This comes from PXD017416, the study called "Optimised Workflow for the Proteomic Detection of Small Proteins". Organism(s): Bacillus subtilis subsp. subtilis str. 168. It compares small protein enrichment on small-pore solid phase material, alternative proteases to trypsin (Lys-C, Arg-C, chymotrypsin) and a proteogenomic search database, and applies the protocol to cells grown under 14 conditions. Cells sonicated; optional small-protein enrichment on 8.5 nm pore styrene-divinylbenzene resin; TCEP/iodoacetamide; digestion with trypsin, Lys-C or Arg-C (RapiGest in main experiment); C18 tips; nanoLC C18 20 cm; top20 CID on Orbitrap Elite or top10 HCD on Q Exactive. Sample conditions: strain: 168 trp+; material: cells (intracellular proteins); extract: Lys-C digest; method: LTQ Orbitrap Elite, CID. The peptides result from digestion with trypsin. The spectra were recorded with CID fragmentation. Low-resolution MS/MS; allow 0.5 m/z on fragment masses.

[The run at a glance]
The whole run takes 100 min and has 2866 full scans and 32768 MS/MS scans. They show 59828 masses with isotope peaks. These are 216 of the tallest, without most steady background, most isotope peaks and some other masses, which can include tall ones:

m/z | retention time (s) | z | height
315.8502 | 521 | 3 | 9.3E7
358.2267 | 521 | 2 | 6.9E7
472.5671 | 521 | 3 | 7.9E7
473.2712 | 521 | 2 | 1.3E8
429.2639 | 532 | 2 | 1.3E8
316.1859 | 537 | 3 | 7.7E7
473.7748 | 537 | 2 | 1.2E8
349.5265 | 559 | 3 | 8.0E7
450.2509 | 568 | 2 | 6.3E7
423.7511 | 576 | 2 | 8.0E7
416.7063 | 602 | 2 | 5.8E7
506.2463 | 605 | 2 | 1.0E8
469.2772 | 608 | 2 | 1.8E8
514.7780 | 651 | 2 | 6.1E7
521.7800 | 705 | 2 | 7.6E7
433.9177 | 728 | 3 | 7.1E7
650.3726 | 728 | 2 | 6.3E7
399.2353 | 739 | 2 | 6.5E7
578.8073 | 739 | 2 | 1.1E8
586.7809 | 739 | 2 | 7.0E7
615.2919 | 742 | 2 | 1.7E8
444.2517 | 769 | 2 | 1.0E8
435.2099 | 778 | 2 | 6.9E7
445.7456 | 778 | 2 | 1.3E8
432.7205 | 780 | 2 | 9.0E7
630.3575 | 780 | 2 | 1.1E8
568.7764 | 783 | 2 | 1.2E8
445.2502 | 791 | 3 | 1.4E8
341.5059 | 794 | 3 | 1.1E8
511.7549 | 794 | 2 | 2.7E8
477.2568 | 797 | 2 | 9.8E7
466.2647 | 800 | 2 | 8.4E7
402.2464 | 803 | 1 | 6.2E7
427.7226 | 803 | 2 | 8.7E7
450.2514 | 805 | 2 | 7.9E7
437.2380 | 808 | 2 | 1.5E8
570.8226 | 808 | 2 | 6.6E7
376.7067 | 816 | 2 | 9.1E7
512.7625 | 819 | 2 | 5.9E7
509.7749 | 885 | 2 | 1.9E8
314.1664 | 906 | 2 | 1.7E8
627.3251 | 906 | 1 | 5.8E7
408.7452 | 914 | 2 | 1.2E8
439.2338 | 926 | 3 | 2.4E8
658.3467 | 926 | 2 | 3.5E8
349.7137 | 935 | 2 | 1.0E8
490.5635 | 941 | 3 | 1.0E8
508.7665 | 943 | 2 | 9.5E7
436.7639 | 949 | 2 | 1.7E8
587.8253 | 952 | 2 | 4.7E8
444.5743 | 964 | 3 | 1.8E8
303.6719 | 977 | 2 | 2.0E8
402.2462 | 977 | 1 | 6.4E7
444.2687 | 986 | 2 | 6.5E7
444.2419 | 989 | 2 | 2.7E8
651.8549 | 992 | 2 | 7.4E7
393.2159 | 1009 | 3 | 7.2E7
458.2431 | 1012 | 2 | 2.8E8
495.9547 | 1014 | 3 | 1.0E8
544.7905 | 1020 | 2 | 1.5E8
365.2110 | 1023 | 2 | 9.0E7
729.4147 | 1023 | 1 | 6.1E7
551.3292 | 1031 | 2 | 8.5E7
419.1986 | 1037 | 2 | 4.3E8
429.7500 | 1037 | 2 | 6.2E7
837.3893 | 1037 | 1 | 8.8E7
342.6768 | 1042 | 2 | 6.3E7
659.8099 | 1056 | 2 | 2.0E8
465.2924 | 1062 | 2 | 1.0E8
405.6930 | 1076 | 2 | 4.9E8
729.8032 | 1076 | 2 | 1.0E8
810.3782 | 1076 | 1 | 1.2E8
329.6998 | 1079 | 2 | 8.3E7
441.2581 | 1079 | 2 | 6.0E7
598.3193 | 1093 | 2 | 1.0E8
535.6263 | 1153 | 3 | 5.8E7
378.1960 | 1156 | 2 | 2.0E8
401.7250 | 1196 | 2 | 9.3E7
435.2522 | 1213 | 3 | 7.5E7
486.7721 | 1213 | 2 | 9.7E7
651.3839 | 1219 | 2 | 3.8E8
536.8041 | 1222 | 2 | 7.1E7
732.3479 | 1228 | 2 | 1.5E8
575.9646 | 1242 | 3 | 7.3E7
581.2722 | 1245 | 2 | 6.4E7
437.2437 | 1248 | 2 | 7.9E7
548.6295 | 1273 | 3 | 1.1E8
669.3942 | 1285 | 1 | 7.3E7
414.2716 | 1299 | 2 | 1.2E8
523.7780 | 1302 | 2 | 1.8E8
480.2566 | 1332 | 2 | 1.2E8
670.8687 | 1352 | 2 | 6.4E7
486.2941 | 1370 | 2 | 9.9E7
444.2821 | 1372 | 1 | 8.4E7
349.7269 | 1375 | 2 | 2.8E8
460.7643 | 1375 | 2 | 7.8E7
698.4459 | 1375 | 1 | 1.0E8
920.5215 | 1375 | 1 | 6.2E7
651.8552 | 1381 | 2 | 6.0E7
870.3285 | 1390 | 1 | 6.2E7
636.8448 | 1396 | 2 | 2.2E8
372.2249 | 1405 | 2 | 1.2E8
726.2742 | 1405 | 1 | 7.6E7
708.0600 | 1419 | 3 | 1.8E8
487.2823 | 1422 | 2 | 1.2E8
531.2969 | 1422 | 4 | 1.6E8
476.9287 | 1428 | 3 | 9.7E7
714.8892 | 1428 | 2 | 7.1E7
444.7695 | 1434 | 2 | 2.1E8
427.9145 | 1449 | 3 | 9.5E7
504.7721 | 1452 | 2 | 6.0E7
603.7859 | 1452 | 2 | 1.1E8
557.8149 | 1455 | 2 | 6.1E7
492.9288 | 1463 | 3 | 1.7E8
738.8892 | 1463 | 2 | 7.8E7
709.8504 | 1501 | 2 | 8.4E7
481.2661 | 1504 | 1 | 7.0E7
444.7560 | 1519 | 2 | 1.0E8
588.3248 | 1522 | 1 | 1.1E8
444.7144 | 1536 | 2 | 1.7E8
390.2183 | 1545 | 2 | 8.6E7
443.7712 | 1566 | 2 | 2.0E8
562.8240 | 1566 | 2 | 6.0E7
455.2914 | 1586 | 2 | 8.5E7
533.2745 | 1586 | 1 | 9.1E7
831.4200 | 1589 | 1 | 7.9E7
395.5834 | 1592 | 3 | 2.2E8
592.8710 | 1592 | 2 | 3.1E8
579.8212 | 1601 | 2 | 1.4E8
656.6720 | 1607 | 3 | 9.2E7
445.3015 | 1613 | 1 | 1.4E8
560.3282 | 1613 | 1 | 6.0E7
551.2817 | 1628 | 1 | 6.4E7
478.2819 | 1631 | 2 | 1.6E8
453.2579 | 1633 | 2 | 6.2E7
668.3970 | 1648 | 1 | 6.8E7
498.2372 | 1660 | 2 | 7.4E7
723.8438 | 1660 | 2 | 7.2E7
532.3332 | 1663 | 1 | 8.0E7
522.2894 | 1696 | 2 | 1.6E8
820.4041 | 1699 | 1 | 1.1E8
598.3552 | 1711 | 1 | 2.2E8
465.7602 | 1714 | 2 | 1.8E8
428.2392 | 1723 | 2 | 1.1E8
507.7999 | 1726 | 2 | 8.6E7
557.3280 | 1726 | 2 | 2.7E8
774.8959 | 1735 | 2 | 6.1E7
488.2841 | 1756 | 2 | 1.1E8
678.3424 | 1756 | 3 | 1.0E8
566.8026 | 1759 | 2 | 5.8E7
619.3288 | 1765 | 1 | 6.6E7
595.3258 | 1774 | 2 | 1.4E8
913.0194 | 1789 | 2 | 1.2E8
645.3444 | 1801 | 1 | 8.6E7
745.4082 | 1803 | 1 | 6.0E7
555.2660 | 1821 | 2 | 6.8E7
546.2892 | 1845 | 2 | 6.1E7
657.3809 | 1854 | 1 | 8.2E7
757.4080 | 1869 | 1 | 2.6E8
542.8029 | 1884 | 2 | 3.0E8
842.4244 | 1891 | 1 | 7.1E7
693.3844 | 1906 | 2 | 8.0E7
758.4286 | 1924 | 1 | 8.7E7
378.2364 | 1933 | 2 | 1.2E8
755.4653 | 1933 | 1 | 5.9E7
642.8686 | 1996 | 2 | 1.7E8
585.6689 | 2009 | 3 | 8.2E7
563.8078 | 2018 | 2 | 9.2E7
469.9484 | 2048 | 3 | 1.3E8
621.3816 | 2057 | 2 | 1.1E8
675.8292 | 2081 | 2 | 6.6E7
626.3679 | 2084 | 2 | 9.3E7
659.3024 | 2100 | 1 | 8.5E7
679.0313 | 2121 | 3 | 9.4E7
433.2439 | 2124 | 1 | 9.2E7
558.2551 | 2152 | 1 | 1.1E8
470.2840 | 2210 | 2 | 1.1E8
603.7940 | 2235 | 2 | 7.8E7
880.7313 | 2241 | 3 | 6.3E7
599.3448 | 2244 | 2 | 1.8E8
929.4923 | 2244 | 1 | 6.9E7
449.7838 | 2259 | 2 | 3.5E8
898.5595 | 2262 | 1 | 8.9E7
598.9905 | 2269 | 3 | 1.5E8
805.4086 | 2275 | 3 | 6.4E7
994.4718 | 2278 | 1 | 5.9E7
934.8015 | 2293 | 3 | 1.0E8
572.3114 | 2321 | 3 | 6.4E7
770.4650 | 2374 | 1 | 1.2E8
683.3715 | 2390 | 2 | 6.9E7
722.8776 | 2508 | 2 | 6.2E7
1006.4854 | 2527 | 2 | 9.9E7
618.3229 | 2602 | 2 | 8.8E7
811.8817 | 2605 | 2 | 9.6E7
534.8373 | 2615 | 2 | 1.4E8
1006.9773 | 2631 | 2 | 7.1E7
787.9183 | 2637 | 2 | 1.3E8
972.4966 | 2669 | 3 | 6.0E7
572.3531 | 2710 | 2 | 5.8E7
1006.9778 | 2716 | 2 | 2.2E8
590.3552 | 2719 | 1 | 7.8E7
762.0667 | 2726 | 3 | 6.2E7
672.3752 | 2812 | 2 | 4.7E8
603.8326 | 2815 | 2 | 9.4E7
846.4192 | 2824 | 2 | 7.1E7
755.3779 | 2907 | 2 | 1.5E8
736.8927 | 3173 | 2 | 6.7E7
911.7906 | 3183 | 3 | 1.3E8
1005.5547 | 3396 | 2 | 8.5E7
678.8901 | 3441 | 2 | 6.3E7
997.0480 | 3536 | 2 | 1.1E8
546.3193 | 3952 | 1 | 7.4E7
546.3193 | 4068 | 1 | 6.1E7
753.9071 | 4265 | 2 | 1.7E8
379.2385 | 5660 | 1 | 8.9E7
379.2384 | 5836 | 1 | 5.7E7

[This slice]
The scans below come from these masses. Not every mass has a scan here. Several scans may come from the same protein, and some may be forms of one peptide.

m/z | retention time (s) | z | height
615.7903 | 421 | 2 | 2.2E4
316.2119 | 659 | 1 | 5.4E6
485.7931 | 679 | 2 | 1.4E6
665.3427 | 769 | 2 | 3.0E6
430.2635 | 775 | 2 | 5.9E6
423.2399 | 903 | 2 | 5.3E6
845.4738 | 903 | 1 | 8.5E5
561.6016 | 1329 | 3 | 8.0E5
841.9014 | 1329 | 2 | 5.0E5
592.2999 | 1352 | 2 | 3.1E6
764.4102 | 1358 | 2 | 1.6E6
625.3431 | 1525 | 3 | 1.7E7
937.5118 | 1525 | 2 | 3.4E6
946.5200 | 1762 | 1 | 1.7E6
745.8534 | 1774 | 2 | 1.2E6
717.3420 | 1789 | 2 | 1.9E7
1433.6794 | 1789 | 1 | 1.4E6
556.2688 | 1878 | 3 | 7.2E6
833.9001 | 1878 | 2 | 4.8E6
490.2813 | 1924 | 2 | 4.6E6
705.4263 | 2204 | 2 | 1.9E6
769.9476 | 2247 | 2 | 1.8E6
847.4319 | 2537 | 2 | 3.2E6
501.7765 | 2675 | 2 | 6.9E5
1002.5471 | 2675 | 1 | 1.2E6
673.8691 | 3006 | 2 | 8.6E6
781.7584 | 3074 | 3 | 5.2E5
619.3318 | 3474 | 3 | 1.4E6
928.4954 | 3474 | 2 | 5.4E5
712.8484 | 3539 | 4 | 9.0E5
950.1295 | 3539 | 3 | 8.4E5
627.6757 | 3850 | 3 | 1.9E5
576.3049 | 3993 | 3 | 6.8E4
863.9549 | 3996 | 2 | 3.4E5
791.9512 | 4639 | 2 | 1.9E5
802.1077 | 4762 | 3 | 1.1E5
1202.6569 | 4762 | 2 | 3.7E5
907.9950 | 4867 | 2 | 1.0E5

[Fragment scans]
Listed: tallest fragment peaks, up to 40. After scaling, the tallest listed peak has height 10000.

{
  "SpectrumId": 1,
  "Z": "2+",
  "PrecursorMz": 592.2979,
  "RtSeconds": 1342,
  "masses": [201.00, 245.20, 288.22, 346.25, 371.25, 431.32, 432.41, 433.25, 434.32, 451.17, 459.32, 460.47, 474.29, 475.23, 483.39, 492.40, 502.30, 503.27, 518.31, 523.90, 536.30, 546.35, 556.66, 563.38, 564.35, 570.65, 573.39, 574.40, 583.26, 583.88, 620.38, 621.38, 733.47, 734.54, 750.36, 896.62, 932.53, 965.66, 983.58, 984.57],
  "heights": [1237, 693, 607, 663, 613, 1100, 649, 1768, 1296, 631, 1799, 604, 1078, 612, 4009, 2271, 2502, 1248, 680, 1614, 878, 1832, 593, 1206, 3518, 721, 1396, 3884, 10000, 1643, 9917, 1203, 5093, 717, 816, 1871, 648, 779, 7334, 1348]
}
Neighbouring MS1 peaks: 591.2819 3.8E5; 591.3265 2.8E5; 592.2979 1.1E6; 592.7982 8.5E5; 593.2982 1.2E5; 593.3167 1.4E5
Peptide candidates: {"AESYLGETVSK": "99%"}
Fragment annotation:
b(3): 288.22
b(4)-H2O: 433.25
y(4): 434.32
b(4): 451.17
y(9)-H2O++: 483.39
y(9)++: 492.40
a(5): 536.30
b(5)-H2O or y(5)-NH3: 546.35
y(5): 563.38
b(5): 564.35
p-H2O++: 583.26
y(6): 620.38
b(6): 621.38
y(7): 733.47
y(7) isotope: 734.54
b(7): 750.36
y(8): 896.62
b(9)-H2O: 932.53
y(9)-H2O: 965.66
y(9): 983.58
y(9) isotope: 984.57

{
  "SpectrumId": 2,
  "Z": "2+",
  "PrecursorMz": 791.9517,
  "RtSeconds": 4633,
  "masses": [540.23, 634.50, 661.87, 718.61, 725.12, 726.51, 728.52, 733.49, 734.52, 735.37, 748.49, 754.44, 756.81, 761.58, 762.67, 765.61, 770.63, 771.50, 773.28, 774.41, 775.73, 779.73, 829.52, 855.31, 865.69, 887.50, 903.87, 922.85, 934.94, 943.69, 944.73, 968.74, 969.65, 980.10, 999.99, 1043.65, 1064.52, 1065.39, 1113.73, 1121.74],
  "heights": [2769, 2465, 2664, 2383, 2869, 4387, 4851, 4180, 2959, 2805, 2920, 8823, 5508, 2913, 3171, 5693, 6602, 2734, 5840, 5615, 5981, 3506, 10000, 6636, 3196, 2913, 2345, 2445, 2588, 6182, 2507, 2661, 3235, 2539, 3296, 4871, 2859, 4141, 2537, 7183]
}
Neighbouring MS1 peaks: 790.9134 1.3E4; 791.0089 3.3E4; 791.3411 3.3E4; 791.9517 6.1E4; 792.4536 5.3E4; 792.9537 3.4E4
Peptide candidates: {"DVVLLDVTPLSLGIE": "50%", "something else": "50%"}
Fragment annotation:
b(5): 540.23
y(7): 728.52
b(7): 754.44
y(8): 829.52
y(10): 1043.65

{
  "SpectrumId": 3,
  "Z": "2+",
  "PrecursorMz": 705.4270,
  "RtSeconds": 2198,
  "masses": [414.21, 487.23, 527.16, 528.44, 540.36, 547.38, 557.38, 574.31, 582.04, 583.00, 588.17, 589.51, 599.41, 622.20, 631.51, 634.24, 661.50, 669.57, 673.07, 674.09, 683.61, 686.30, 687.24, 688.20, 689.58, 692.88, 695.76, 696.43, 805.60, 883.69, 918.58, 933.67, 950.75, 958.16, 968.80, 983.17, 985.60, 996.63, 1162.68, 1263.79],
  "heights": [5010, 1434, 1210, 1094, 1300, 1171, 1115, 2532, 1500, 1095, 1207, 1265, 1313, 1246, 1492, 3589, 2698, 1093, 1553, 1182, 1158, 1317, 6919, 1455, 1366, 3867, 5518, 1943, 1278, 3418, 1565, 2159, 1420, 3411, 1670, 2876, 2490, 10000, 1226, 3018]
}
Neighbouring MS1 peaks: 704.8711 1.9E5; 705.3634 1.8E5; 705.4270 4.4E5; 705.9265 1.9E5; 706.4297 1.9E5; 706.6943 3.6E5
Peptide candidates: {"VILVGGSTRIPAVQ": "99%"}
Fragment annotation:
y(4): 414.21
b(11)++: 547.38
y(12)++: 599.41
p-H2O++: 696.43
b(9): 883.69
y(10): 985.60
b(10): 996.63
b(13): 1263.79

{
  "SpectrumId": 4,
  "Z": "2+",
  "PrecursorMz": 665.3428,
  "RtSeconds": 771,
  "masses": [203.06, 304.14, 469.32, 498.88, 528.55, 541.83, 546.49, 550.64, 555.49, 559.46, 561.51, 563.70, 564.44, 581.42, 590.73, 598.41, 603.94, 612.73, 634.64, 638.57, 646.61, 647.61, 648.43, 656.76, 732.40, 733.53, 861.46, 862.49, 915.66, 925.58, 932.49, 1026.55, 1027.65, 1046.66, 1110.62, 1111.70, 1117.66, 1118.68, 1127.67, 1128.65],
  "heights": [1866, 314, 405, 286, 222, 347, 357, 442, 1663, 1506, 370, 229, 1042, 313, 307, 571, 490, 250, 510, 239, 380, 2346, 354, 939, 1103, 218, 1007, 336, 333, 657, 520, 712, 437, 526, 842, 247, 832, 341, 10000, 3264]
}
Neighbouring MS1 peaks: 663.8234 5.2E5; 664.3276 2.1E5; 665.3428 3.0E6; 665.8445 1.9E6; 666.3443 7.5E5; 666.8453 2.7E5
Peptide candidates: {"VIANAEGNRTTPS": "99%"}
Fragment annotation:
y(2): 203.06
y(3): 304.14
b(5): 469.32
b(11)-H2O++: 555.49
y(11)++: 559.46
b(11)++: 564.44
b(6)-NH3: 581.42
b(6): 598.41
y(7): 732.40
y(7) isotope: 733.53
y(8): 861.46
y(8) isotope: 862.49
b(9): 925.58
y(9): 932.49
b(10): 1026.55
b(10) isotope: 1027.65
y(10): 1046.66
b(11)-NH3: 1110.62
b(11)-NH3 isotope: 1111.70
y(11): 1117.66
y(11) isotope: 1118.68
b(11): 1127.67
b(11) isotope: 1128.65

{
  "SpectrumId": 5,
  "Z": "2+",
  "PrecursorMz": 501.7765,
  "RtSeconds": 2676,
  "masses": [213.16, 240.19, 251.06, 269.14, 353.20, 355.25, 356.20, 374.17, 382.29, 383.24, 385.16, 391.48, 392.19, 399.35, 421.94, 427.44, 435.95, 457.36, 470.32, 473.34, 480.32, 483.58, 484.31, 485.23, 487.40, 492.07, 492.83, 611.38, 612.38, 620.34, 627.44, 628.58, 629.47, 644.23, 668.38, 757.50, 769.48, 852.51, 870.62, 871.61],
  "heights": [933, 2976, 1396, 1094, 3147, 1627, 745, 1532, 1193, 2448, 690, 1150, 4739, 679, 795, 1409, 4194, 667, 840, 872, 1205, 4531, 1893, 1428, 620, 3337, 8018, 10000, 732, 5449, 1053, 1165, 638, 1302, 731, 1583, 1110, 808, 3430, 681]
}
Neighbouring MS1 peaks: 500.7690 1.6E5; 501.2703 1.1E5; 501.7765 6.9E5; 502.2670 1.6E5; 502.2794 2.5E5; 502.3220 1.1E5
Peptide candidates: {"VIGIDLGTTN": "99%"}
Fragment annotation:
b(2): 213.16
a(4): 355.25
y(4)-H2O: 374.17
b(4): 383.24
y(4): 392.19
a(5): 470.32
b(5)-H2O: 480.32
y(5)-H2O: 487.40
p-H2O++: 492.83
b(6): 611.38
b(6) isotope: 612.38
y(6): 620.34
b(7): 668.38
b(8): 769.48
b(9)-H2O: 852.51
b(9): 870.62
b(9) isotope: 871.61

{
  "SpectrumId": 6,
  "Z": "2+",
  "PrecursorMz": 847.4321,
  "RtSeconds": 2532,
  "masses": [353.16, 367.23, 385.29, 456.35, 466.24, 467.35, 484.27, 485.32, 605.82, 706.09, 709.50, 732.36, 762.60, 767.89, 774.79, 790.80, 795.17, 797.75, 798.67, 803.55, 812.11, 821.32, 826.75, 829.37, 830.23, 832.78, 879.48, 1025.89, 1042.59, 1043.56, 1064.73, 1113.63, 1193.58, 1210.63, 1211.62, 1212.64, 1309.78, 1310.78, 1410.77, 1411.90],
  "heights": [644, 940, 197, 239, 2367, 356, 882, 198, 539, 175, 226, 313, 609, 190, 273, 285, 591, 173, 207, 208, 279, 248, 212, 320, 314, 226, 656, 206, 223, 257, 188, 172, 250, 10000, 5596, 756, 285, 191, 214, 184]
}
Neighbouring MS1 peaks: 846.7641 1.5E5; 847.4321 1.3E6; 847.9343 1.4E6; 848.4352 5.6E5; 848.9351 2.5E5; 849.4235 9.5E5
Peptide candidates: {"AVITVPAYFNDAERQ": "99%"}
Fragment annotation:
b(4)-H2O: 367.23
b(4): 385.29
a(5): 456.35
b(5)-H2O: 466.24
b(5): 484.27
y(10)++: 605.82
y(6): 732.36
y(13)++: 762.60
y(14)++: 812.11
y(7): 879.48
y(8): 1042.59
y(10)-NH3: 1193.58
y(10): 1210.63
y(10) isotope: 1211.62
y(11): 1309.78
y(11) isotope: 1310.78
y(12): 1410.77
y(12) isotope: 1411.90

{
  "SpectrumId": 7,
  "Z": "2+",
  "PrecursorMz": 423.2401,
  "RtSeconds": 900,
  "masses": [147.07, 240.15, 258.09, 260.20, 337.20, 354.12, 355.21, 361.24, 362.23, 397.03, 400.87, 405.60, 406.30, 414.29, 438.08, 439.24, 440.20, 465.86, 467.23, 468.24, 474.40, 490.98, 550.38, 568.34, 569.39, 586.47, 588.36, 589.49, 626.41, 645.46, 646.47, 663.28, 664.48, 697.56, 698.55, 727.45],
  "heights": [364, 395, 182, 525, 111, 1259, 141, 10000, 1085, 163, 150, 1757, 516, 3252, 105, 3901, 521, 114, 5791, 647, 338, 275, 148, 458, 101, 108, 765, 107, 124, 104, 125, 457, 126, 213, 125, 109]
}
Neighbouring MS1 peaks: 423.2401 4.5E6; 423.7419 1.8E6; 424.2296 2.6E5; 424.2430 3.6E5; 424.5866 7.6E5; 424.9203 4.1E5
Peptide candidates: {"EQNITIK": "99%"}
Fragment annotation:
y(1): 147.07
b(2)-H2O: 240.15
y(2): 260.20
b(3)-H2O: 354.12
y(3): 361.24
y(3) isotope: 362.23
p-H2O++: 414.29
b(4)-H2O: 467.23
y(4): 474.40
b(5)-H2O: 568.34
b(5)-H2O isotope: 569.39
y(5): 588.36
y(5) isotope: 589.49

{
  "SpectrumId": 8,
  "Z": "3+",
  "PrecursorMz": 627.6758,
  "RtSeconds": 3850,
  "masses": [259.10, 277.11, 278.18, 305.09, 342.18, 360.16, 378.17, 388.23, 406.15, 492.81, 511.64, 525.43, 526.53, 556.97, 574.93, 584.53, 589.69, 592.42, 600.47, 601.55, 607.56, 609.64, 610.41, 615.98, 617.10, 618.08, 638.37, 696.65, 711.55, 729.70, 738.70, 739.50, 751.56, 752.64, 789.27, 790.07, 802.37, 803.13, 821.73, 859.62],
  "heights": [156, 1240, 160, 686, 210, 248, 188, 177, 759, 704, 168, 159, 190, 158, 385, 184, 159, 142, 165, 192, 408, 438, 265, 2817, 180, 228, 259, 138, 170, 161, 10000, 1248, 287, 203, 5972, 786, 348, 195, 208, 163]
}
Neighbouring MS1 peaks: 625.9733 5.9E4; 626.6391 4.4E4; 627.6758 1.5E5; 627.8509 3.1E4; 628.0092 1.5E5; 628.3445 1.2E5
Peptide candidates: {"[Delta:H(2)C(2)]-DYTPQEVSAIILQHLK": "35%", "something else": "65%"}
Fragment annotation:
a(2): 277.11
b(2): 305.09
b(3): 406.15
y(13)+++: 492.81
y(5): 638.37
y(13)++: 738.70
y(6): 751.56
y(14)++: 789.27
b(14)-H2O++: 802.37

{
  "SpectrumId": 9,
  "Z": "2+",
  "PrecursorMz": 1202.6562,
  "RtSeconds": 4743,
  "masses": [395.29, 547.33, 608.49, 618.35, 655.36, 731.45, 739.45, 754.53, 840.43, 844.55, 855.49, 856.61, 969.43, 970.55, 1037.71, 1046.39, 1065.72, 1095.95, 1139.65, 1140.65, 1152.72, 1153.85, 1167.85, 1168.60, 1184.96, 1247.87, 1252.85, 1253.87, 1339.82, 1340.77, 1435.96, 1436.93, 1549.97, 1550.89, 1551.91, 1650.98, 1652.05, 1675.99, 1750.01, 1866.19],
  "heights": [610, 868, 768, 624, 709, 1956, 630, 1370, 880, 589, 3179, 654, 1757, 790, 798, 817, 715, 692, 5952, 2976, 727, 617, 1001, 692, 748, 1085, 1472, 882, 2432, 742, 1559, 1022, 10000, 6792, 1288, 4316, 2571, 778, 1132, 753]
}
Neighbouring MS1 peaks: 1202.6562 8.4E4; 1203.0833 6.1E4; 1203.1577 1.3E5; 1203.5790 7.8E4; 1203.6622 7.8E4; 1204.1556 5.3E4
Peptide candidates: {"DVVLLDVTPLSLGIETMGGVFTK": "99%"}
Fragment annotation:
y(3): 395.29
y(6): 608.49
b(6): 655.36
y(7): 739.45
b(7): 754.53
y(8): 840.43
b(8): 855.49
b(8) isotope: 856.61
y(9): 969.43
y(9) isotope: 970.55
a(10): 1037.71
y(20)++: 1046.39
b(10): 1065.72
y(21)++: 1095.95
y(11): 1139.65
y(11) isotope: 1140.65
b(11): 1152.72
b(11) isotope: 1153.85
b(12)-H2O: 1247.87
y(12): 1252.85
y(12) isotope: 1253.87
y(13): 1339.82
y(13) isotope: 1340.77
b(14): 1435.96
b(14) isotope: 1436.93
y(15): 1549.97
y(15) isotope: 1550.89
y(16): 1650.98
y(16) isotope: 1652.05
y(17): 1750.01

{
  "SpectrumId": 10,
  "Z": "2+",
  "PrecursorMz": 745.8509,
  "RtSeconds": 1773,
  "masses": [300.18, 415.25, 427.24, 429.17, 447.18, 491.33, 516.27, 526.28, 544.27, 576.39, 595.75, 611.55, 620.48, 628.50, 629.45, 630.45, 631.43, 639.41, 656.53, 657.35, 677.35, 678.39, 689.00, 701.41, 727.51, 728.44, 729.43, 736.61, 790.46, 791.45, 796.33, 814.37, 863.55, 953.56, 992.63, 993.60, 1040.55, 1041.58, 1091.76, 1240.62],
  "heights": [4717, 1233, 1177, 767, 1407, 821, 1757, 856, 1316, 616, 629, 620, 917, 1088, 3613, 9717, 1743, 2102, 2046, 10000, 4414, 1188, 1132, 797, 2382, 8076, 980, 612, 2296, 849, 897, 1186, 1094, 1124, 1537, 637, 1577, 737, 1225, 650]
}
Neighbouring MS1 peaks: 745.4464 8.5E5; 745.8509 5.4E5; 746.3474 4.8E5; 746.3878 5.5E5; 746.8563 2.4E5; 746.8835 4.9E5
Peptide candidates: {"SYAESYLGE[Carbamidomethyl]TVSK": "25%", "something else": "75%"}
Fragment annotation:
y(10)-H2O++: 576.39
y(5): 620.48
y(6): 677.35
y(6) isotope: 678.39
b(6): 701.41
y(7): 790.46
y(7) isotope: 791.45
b(7)-H2O: 796.33
b(7): 814.37
y(8): 953.56
y(9): 1040.55
y(9) isotope: 1041.58
y(11): 1240.62

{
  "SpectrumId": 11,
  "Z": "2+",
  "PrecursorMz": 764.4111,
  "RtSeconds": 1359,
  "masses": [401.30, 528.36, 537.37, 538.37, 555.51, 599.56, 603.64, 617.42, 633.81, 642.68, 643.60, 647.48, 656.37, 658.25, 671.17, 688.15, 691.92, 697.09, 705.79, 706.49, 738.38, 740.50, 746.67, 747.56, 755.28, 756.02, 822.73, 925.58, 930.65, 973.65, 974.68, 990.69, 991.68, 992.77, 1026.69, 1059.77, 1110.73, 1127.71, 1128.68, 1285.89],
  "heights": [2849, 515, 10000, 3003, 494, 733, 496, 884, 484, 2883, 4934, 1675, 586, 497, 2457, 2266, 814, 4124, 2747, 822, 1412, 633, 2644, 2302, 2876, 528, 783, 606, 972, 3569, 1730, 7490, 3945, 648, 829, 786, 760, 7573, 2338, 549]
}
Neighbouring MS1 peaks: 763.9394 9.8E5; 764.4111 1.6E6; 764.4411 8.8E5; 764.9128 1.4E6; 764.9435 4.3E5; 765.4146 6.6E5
Relative to scan 4, this peptide measures about 198.14 Da heavier. Recurring here: that scan's b(9), b(10) and b(11). Shifted by that mass: that scan's y(2) to 401.30 (y(4) here), y(7) to 930.65 (y(9) here), y(8) to 1059.77 (y(10) here).
Peptide candidates: {"VIANAEGNRTTPSVV": "99%"}
Fragment annotation:
y(4): 401.30
y(6): 603.64
p-H2O++: 755.28
b(9): 925.58
y(9): 930.65
b(10): 1026.69
y(10): 1059.77
b(11)-NH3: 1110.73
b(11): 1127.71
b(11) isotope: 1128.68

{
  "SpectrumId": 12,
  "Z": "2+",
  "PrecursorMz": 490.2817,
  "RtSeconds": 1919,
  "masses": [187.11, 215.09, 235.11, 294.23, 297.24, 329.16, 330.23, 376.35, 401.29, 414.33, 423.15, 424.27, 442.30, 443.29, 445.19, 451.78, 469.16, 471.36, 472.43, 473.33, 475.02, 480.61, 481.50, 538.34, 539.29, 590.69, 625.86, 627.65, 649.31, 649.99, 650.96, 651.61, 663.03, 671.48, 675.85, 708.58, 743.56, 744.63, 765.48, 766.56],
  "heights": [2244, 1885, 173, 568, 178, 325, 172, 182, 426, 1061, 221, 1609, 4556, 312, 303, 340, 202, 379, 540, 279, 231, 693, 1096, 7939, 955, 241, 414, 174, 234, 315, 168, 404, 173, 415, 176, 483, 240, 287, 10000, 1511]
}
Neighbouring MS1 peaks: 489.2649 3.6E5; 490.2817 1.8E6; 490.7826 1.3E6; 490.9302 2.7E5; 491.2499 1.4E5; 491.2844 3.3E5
Peptide candidates: {"LTDIPPAPR": "90%"}
Fragment annotation:
a(2): 187.11
b(2): 215.09
p-H2O++: 481.50
b(7): 708.58
y(7): 765.48
y(7) isotope: 766.56

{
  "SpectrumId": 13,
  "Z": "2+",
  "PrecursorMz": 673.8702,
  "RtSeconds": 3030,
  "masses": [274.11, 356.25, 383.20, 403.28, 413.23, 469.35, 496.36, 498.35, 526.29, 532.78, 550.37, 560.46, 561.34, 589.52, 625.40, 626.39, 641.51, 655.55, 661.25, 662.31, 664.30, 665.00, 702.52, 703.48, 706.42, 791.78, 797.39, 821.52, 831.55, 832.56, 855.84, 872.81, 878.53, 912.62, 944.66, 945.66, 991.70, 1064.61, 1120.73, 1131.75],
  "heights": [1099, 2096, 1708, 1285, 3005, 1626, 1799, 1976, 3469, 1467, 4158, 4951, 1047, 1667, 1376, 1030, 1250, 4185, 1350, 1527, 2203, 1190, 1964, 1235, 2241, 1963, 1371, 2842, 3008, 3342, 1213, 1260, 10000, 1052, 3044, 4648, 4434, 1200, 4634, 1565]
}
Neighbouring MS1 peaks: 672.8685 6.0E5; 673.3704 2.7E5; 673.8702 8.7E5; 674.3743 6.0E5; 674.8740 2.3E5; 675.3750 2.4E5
Peptide candidates: {"ILELGDGVFEVR": "99%"}
Fragment annotation:
y(2): 274.11
b(3): 356.25
y(3): 403.28
b(4): 469.35
y(9)++: 496.36
a(5): 498.35
b(5): 526.29
y(4): 550.37
b(6): 641.51
p-H2O++: 665.00
y(6): 706.42
b(8): 797.39
y(7): 821.52
y(8): 878.53
b(9): 944.66
y(9): 991.70
y(10): 1120.73

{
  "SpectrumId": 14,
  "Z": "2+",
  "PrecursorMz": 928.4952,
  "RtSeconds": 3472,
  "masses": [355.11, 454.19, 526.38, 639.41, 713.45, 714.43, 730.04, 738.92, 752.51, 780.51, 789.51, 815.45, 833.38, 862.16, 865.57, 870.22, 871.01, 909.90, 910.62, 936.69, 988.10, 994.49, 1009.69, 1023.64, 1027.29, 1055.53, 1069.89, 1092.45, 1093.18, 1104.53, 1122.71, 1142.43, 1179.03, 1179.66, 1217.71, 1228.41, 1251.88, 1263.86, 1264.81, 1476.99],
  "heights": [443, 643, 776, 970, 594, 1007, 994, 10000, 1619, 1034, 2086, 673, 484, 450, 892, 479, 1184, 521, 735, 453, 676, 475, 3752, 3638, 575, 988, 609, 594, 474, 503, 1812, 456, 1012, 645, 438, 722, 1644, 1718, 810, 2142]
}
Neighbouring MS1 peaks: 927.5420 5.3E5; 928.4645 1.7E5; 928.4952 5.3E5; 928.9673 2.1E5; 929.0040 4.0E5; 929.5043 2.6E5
Peptide candidates: {"DYTPQEVSAIILEHLK": "99%"}
Fragment annotation:
y(4): 526.38
y(5): 639.41
y(13)-H2O++: 730.04
y(13)++: 738.92
y(6): 752.51
y(14)-H2O++: 780.51
y(14)++: 789.51
b(7)-H2O: 815.45
b(7): 833.38
y(15)-H2O++: 862.16
y(7): 865.57
y(15)++: 871.01
y(8): 936.69
y(9): 1023.64
b(10): 1104.53
y(10): 1122.71
b(11): 1217.71
y(11): 1251.88
y(13): 1476.99

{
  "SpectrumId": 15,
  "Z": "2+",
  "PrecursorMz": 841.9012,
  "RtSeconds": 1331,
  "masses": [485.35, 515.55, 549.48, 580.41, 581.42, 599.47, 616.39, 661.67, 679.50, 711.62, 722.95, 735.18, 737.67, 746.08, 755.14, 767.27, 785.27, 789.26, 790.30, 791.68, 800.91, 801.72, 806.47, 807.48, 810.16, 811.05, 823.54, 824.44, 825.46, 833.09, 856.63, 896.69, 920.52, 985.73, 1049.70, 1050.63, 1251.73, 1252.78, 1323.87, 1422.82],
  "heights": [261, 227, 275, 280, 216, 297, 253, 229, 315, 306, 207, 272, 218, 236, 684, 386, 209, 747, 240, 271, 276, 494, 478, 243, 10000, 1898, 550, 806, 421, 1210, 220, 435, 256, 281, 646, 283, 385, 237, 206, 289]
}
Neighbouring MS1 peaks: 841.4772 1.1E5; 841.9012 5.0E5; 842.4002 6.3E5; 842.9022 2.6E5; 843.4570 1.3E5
Peptide candidates: {"SSSGLSDEEIERM[Oxidation]VK": "99%"}
Fragment annotation:
y(4): 549.48
b(7)-H2O: 616.39
y(12)++: 711.62
y(13)++: 755.14
y(6): 791.68
p-H2O++: 833.09
y(7): 920.52
y(8): 1049.70
y(8) isotope: 1050.63
y(10): 1251.73
y(10) isotope: 1252.78

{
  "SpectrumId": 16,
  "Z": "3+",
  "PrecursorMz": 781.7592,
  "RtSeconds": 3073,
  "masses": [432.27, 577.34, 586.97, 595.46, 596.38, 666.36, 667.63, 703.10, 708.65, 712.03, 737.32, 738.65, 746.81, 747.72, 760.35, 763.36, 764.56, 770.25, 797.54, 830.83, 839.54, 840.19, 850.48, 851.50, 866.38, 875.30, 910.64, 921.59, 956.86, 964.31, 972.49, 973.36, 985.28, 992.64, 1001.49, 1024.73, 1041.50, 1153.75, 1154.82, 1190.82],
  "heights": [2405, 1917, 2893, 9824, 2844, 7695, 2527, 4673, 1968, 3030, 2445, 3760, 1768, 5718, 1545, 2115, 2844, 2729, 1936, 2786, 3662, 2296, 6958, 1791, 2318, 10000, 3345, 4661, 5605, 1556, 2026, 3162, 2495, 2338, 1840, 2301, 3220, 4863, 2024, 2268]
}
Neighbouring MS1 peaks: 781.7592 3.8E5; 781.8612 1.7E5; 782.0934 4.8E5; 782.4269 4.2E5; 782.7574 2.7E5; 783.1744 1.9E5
Peptide candidates: {"GLEVERIINEPTAAALAYGLDK": "99%"}
Fragment annotation:
y(4): 432.27
y(5)-H2O or b(10)++: 577.34
y(12)-H2O++: 586.97
y(5): 595.46
y(5) isotope: 596.38
y(6): 666.36
b(12)-H2O++: 667.63
b(13)-H2O++: 703.10
y(14)-H2O++: 708.65
b(13)++: 712.03
b(14)-H2O++: 738.65
b(14)++: 747.72
b(7): 797.54
y(16)++ or b(16)-H2O++: 830.83
b(16)++: 839.54
y(8): 850.48
y(8) isotope: 851.50
b(17)++: 875.30
b(8): 910.64
y(9): 921.59
b(18)++: 956.86
y(18)-H2O++: 964.31
y(18)++: 973.36
b(19)++: 985.28
y(10): 992.64
b(9): 1024.73
b(20)++: 1041.50
b(10): 1153.75
b(10) isotope: 1154.82
y(12): 1190.82

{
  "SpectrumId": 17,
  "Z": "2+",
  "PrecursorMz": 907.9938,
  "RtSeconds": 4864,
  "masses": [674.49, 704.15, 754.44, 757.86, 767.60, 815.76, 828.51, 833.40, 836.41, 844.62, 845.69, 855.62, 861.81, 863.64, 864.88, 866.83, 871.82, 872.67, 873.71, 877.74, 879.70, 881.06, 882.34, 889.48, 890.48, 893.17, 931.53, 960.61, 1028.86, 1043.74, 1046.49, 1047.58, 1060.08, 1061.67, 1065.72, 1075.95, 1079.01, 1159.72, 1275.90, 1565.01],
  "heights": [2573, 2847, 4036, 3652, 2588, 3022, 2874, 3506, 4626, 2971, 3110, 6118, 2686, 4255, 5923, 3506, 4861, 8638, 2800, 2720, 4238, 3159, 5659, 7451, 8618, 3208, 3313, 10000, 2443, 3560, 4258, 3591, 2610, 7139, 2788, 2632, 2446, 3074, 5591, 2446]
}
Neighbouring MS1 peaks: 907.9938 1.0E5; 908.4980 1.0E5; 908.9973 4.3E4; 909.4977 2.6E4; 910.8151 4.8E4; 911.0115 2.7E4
Against scan 9, this peptide measures about 589.32 Da lighter. Recurring here: that scan's b(7), b(8) and b(10). Moved by the same mass: that scan's y(15) to 960.61 (y(9) here), y(16) to 1061.67 (y(10) here).
Peptide candidates: {"DVVLLDVTPLSLGIETM": "75%", "something else": "25%"}
Fragment annotation:
b(7): 754.44
b(8): 855.62
y(8): 863.64
y(9): 960.61
y(10): 1061.67
b(10): 1065.72
y(12): 1275.90
b(15): 1565.01

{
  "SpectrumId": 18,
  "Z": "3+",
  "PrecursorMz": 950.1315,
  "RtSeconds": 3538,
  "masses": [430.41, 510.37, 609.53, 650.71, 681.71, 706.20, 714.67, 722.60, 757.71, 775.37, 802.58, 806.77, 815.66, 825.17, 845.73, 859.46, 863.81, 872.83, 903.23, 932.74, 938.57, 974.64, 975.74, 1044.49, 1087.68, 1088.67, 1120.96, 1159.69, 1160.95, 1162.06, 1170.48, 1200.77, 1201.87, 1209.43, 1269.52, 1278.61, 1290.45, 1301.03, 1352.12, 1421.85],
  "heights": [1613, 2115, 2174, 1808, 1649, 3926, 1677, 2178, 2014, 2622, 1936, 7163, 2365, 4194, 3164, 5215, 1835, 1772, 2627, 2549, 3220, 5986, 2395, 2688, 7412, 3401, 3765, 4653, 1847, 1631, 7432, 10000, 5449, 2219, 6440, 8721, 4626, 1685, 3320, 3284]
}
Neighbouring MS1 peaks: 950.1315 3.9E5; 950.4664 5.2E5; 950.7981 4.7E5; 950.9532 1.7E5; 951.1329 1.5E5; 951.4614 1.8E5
Peptide candidates: {"STAGDNRLGGDDFDQVIIDHLVSEFK": "99%"}
Fragment annotation:
y(7)++: 430.41
y(4): 510.37
y(5): 609.53
y(11)++: 650.71
y(12)++: 714.67
y(6): 722.60
b(15)++: 775.37
y(21)+++: 806.77
b(8): 815.66
b(16)++: 825.17
y(14)++: 845.73
y(7): 859.46
y(15)++: 903.23
y(8): 974.64
y(8) isotope: 975.74
b(11): 1044.49
y(9): 1087.68
y(9) isotope: 1088.67
b(21)++: 1120.96
b(12): 1159.69
b(22)++: 1170.48
y(10): 1200.77
y(10) isotope: 1201.87
y(21)++: 1209.43
b(25)++: 1352.12
b(14): 1421.85

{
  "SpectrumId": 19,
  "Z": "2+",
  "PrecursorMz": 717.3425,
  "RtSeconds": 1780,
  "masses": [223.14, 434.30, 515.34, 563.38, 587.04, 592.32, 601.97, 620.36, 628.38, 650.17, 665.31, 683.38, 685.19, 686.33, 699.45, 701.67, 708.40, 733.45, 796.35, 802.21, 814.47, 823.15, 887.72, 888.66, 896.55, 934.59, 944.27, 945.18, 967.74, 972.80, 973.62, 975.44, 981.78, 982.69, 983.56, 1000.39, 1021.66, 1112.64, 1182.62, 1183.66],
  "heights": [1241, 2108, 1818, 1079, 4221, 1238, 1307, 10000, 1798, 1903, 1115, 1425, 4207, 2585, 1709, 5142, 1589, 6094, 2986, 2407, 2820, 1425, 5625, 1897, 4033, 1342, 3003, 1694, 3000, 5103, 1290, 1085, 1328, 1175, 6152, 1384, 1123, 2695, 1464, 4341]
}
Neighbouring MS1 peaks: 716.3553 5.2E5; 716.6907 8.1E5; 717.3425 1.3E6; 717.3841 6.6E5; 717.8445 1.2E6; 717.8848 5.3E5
Compared with scan 1, this peptide measures about 250.09 Da heavier. Shared peaks include that scan's y(4), y(5), y(6), y(7), y(8) and y(9). Moved by the same mass: scan 1's b(5) to 814.47 (b(7) here), b(7) to 1000.39 (b(9) here).
Peptide candidates: {"SYAESYLGETVSK": "99%"}
Fragment annotation:
a(2): 223.14
y(4): 434.30
y(5): 563.38
y(11)++: 592.32
y(6): 620.36
b(6)-H2O: 683.38
p-H2O++: 708.40
y(7): 733.45
b(7)-H2O: 796.35
b(7): 814.47
y(8): 896.55
y(9): 983.56
b(9): 1000.39
y(10): 1112.64
b(11)-H2O: 1182.62
y(11): 1183.66

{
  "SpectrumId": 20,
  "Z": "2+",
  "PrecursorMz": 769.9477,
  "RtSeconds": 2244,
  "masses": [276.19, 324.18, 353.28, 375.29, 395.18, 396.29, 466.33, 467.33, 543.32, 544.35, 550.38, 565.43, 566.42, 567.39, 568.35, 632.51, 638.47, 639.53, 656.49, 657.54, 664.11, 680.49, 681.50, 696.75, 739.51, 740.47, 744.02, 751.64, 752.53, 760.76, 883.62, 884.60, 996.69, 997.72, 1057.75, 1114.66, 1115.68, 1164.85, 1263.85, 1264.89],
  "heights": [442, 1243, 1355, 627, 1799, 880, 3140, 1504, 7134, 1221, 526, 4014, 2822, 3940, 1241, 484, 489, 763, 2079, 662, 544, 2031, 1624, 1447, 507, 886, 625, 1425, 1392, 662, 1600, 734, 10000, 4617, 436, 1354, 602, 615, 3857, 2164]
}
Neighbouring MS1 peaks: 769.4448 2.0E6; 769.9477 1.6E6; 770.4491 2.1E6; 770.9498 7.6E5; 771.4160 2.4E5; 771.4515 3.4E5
Compared with scan 3, the neutral mass is about 129.04 Da heavier. Shared peaks include scan 3's b(9), b(10) and b(13). Shifted by that mass, divided by the ion's charge: that scan's y(4) to 543.32 (y(5) here), y(10) to 1114.66 (y(11) here), y(12)++ to 664.11 (y(13)++ here).
Peptide candidates: {"VILVGGSTRIPAVQE": "99%"}
Fragment annotation:
y(2): 276.19
y(3): 375.29
y(5): 543.32
y(5) isotope: 544.35
b(13)++: 632.51
y(6)-H2O: 638.47
y(6)-NH3: 639.53
y(6): 656.49
y(6) isotope: 657.54
y(13)++: 664.11
b(14)++: 696.75
b(9): 883.62
b(9) isotope: 884.60
b(10): 996.69
b(10) isotope: 997.72
y(10): 1057.75
y(11): 1114.66
y(11) isotope: 1115.68
b(12): 1164.85
b(13): 1263.85
b(13) isotope: 1264.89

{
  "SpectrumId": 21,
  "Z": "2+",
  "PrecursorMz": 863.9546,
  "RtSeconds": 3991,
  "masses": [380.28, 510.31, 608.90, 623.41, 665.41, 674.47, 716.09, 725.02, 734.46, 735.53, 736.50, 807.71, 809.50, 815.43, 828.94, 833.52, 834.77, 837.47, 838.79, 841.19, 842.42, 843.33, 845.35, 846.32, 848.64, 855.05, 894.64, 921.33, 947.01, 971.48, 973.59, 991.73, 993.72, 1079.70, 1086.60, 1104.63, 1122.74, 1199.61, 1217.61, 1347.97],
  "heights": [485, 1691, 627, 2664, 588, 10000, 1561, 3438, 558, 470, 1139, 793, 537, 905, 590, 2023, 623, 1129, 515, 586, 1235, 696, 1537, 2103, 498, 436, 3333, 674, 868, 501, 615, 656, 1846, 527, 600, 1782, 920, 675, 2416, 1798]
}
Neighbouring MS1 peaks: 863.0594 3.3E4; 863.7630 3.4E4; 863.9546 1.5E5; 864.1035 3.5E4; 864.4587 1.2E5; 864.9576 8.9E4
Peptide candidates: {"DYTPQEVSAIILQHL": "99%"}
Fragment annotation:
y(4): 510.31
y(5): 623.41
y(12)++: 674.47
y(13)-H2O++ or b(6)-H2O: 716.09
y(13)++: 725.02
b(6): 734.46
y(6): 736.50
y(7): 807.71
b(7)-H2O: 815.43
b(7): 833.52
p-H2O++: 855.05
y(8): 894.64
b(9)-H2O: 973.59
b(9): 991.73
y(9): 993.72
b(10)-H2O: 1086.60
b(10): 1104.63
y(10): 1122.74
b(11)-H2O: 1199.61
b(11): 1217.61
y(12): 1347.97

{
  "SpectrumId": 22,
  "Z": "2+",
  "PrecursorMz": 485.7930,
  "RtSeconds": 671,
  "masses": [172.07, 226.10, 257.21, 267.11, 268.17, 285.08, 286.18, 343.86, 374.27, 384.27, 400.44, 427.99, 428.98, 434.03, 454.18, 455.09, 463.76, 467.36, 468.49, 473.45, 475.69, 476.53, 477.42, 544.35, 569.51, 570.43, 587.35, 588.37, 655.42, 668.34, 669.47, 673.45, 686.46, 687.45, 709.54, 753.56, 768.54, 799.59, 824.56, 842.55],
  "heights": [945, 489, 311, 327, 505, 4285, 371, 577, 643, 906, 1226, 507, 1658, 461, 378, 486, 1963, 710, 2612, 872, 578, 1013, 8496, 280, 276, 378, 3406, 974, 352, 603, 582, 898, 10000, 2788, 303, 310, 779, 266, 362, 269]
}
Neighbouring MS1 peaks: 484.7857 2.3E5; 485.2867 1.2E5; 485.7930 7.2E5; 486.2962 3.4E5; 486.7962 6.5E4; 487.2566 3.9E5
Peptide candidates: {"NGIVNVRAK": "99%"}
Fragment annotation:
b(2): 172.07
a(3): 257.21
b(3)-H2O: 267.11
b(3)-NH3: 268.17
b(3): 285.08
y(6)++: 343.86
y(3): 374.27
b(4): 384.27
y(7)++: 400.44
y(8)++: 428.98
y(4): 473.45
y(5)-NH3: 570.43
y(5): 587.35
y(5) isotope: 588.37
y(6): 686.46
y(6) isotope: 687.45
b(7): 753.56
y(7): 799.59
b(8): 824.56

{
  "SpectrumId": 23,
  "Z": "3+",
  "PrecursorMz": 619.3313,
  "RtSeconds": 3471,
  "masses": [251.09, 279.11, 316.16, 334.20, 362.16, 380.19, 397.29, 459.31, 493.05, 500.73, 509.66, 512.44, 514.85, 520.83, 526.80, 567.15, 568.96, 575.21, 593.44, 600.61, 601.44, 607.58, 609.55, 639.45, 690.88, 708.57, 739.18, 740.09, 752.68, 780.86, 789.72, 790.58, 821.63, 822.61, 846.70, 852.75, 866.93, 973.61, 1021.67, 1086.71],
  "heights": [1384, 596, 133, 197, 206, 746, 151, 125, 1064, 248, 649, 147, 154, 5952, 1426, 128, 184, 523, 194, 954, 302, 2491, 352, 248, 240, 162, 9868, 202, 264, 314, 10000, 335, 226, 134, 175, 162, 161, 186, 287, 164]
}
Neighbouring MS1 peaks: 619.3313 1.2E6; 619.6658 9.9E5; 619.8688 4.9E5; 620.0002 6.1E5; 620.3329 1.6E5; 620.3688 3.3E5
The same neutral mass as scan 14, at another charge and at about the same time. Recurring here: scan 14's y(5), y(6), y(13)++ and y(14)++.
Peptide candidates: {"DYTPQEVSAIILEHLK": "99%"}
Fragment annotation:
a(2): 251.09
b(2): 279.11
b(3)-H2O: 362.16
b(3): 380.19
y(13)+++: 493.05
y(14)-H2O+++: 520.83
y(14)+++: 526.80
b(11)-H2O++: 600.61
b(11)++: 609.55
y(5): 639.45
y(13)++: 739.18
y(6): 752.68
y(14)++: 789.72

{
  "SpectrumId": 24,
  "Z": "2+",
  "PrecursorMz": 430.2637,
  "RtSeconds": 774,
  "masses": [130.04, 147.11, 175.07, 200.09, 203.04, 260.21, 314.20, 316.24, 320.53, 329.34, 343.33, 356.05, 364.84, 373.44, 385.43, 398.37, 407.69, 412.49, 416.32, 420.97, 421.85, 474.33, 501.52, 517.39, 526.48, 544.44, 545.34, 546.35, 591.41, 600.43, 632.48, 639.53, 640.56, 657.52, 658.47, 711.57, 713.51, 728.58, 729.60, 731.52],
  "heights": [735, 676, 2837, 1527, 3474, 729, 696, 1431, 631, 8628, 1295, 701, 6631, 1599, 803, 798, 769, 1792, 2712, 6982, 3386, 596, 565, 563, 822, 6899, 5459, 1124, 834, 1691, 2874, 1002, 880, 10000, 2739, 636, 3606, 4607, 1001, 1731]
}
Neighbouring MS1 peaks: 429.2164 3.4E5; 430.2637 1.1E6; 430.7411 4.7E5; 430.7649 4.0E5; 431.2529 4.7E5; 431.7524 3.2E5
Peptide candidates: {"MALQRLK": "95%"}
Fragment annotation:
y(1): 147.11
a(2): 175.07
b(2): 203.04
y(2): 260.21
b(3): 316.24
y(5)++: 329.34
y(6)++: 364.84
y(3)-H2O: 398.37
y(3): 416.32
p-H2O++: 420.97
y(4): 544.44
b(5): 600.43
y(5)-H2O: 639.53
y(5): 657.52
y(5) isotope: 658.47
y(6)-NH3: 711.57
b(6): 713.51
y(6): 728.58
y(6) isotope: 729.60

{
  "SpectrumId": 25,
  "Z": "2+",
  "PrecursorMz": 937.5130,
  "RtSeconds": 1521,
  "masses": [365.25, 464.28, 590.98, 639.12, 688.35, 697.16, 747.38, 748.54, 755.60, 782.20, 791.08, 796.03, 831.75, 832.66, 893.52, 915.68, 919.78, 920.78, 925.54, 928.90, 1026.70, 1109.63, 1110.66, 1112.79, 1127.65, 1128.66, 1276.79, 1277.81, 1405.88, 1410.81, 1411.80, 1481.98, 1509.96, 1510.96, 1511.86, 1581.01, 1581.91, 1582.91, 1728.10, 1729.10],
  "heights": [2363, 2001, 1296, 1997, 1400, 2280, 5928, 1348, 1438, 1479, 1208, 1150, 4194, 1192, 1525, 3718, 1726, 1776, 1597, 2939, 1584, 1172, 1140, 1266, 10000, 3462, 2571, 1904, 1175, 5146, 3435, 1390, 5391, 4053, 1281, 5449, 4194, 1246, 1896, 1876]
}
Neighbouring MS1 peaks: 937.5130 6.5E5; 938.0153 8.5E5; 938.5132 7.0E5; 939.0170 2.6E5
Relative to scan 11, this peptide measures about 346.20 Da heavier. The peaks in common include that scan's b(9), b(10) and b(11). Shifted by that mass: scan 11's y(4) to 747.38 (y(7) here), y(9) to 1276.79 (y(12) here), y(10) to 1405.88 (y(13) here).
Peptide candidates: {"VIANAEGNRTTPSVVAFK": "99%"}
Fragment annotation:
y(3): 365.25
y(4): 464.28
y(12)++: 639.12
y(7): 747.38
y(7) isotope: 748.54
b(15)++: 755.60
b(16)++: 791.08
y(15)++: 796.03
y(16)++: 831.75
b(9): 925.54
p-H2O++: 928.90
b(10): 1026.70
b(11)-H2O: 1109.63
b(11): 1127.65
b(11) isotope: 1128.66
y(12): 1276.79
y(12) isotope: 1277.81
y(13): 1405.88
b(14): 1410.81
b(14) isotope: 1411.80
b(15): 1509.96
b(15) isotope: 1510.96
b(16): 1581.01
b(16) isotope: 1581.91
b(17): 1728.10
b(17) isotope: 1729.10

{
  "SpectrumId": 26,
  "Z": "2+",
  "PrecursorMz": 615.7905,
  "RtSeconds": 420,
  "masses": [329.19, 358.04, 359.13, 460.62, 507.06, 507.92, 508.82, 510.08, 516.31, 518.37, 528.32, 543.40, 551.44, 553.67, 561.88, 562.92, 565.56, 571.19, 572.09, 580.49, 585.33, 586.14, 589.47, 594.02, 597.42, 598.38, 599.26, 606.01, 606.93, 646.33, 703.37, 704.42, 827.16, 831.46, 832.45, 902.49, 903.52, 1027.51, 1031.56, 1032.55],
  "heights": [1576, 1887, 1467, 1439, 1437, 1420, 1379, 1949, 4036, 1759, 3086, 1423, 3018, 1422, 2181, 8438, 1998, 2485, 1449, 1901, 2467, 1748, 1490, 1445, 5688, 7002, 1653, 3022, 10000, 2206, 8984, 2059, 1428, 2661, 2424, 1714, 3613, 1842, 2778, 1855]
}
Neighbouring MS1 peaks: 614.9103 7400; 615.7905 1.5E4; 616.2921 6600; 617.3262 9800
Peptide candidates: {"AQQ[Deamidated]AQGGANAEGK": "65%", "AQQAQ[Deamidated]GGANAEGK": "25%"}
The fragments leave the site open.
Fragment annotation for the first candidate:
b(3): 329.19
y(11)++: 516.31
y(5): 518.37
b(5): 528.32
y(12)++: 580.49
b(6): 585.33
y(6): 589.47
p-H2O++: 606.93
y(7): 646.33
y(8): 703.37
y(8) isotope: 704.42
y(9): 831.46
y(10): 902.49
b(11): 1027.51
y(11): 1031.56
y(11) isotope: 1032.55

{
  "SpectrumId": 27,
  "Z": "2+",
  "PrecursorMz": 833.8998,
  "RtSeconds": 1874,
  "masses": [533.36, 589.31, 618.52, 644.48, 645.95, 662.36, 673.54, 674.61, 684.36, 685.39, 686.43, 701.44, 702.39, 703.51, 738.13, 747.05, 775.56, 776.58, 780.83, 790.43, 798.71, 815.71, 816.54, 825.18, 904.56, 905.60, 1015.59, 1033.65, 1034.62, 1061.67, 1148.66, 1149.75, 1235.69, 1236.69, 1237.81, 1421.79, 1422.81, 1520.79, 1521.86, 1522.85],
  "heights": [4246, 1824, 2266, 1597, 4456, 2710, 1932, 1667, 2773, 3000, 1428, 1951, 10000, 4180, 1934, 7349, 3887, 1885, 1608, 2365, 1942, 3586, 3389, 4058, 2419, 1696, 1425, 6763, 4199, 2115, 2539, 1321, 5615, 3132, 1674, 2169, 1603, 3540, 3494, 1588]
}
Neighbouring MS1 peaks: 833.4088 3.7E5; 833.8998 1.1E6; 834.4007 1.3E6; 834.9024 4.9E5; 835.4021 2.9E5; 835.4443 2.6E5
Compared with scan 15, the neutral mass is about 16.00 Da lighter. Moved by the same mass: scan 15's y(4) to 533.36, y(6) to 775.56, y(7) to 904.56, y(8) to 1033.65, y(10) to 1235.69.
Peptide candidates: {"SSSGLSDEEIERMVK": "99%"}
Fragment annotation:
y(4): 533.36
y(10)++: 618.52
y(5)-H2O: 644.48
b(12)++: 645.95
y(5): 662.36
y(13)-H2O++: 738.13
y(13)++: 747.05
y(6): 775.56
y(6) isotope: 776.58
y(14)++: 790.43
p-H2O++: 825.18
y(7): 904.56
y(7) isotope: 905.60
y(8)-H2O: 1015.59
y(8): 1033.65
y(8) isotope: 1034.62
y(9): 1148.66
y(9) isotope: 1149.75
y(10): 1235.69
y(10) isotope: 1236.69
b(13): 1421.79
b(13) isotope: 1422.81
b(14): 1520.79
b(14) isotope: 1521.86

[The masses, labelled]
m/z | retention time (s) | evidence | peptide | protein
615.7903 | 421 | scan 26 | AQQ[Deamidated]AQGGANAEGK (site uncertain) | dnaK
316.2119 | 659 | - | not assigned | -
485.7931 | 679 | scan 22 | NGIVNVRAK | dnaK
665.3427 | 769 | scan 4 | VIANAEGNRTTPS | dnaK
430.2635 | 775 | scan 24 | MALQRLK | dnaK
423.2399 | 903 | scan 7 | EQNITIK | dnaK
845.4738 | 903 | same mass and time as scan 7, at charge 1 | EQNITIK | dnaK
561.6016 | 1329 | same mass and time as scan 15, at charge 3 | SSSGLSDEEIERM[Oxidation]VK | dnaK
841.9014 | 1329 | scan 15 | SSSGLSDEEIERM[Oxidation]VK | dnaK
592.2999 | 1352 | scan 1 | AESYLGETVSK | dnaK
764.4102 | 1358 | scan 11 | VIANAEGNRTTPSVV | dnaK
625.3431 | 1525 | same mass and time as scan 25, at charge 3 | VIANAEGNRTTPSVVAFK | dnaK
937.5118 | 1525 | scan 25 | VIANAEGNRTTPSVVAFK | dnaK
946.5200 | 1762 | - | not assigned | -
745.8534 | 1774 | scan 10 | SYAESYLGE[Carbamidomethyl]TVSK (only a guess) | dnaK, if the peptide is right
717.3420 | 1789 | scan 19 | SYAESYLGETVSK | dnaK
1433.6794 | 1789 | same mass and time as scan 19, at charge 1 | SYAESYLGETVSK | dnaK
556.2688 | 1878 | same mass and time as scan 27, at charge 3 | SSSGLSDEEIERMVK | dnaK
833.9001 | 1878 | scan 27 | SSSGLSDEEIERMVK | dnaK
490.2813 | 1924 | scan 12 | LTDIPPAPR | dnaK
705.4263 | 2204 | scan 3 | VILVGGSTRIPAVQ | dnaK
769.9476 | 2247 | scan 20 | VILVGGSTRIPAVQE | dnaK
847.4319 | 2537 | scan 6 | AVITVPAYFNDAERQ | dnaK
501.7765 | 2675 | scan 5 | VIGIDLGTTN | dnaK
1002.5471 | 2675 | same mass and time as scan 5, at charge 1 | VIGIDLGTTN | dnaK
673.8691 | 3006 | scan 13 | ILELGDGVFEVR | dnaK
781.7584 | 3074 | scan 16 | GLEVERIINEPTAAALAYGLDK | dnaK
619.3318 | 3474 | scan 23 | DYTPQEVSAIILEHLK | dnaK (or a close relative)
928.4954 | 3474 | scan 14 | DYTPQEVSAIILEHLK | dnaK (or a close relative)
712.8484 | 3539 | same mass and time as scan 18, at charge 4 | STAGDNRLGGDDFDQVIIDHLVSEFK | dnaK
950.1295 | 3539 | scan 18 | STAGDNRLGGDDFDQVIIDHLVSEFK | dnaK
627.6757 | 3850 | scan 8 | [Delta:H(2)C(2)]-DYTPQEVSAIILQHLK (only a guess) | dnaK, if the peptide is right
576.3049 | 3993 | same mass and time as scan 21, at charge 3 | DYTPQEVSAIILQHL | dnaK
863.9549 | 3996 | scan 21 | DYTPQEVSAIILQHL | dnaK
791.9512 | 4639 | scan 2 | DVVLLDVTPLSLGIE (only a guess) | dnaK, if the peptide is right
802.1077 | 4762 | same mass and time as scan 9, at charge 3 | DVVLLDVTPLSLGIETMGGVFTK | dnaK
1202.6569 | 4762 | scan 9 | DVVLLDVTPLSLGIETMGGVFTK | dnaK
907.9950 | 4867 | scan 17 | DVVLLDVTPLSLGIETM (uncertain) | dnaK, if the peptide is right

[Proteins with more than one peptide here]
- Scans 1, 3, 4, 5, 6, 7, 9, 11, 12, 13, 14, 15, 16, 18, 19, 20, 21, 22, 23, 24, 25, 26 and 27: 21 peptides of Chaperone protein DnaK (dnaK, P17820). These scans cover residues 4-13, 26-43, 83-126, 136-157, 178-215, 227-233, 307-321, 358-380, 429-437, 451-459, 466-487 and 579-591 of its 611 residues. 1 of the peptides could also come from a close relative. Scans 2, 8, 10 and 17 may belong here too.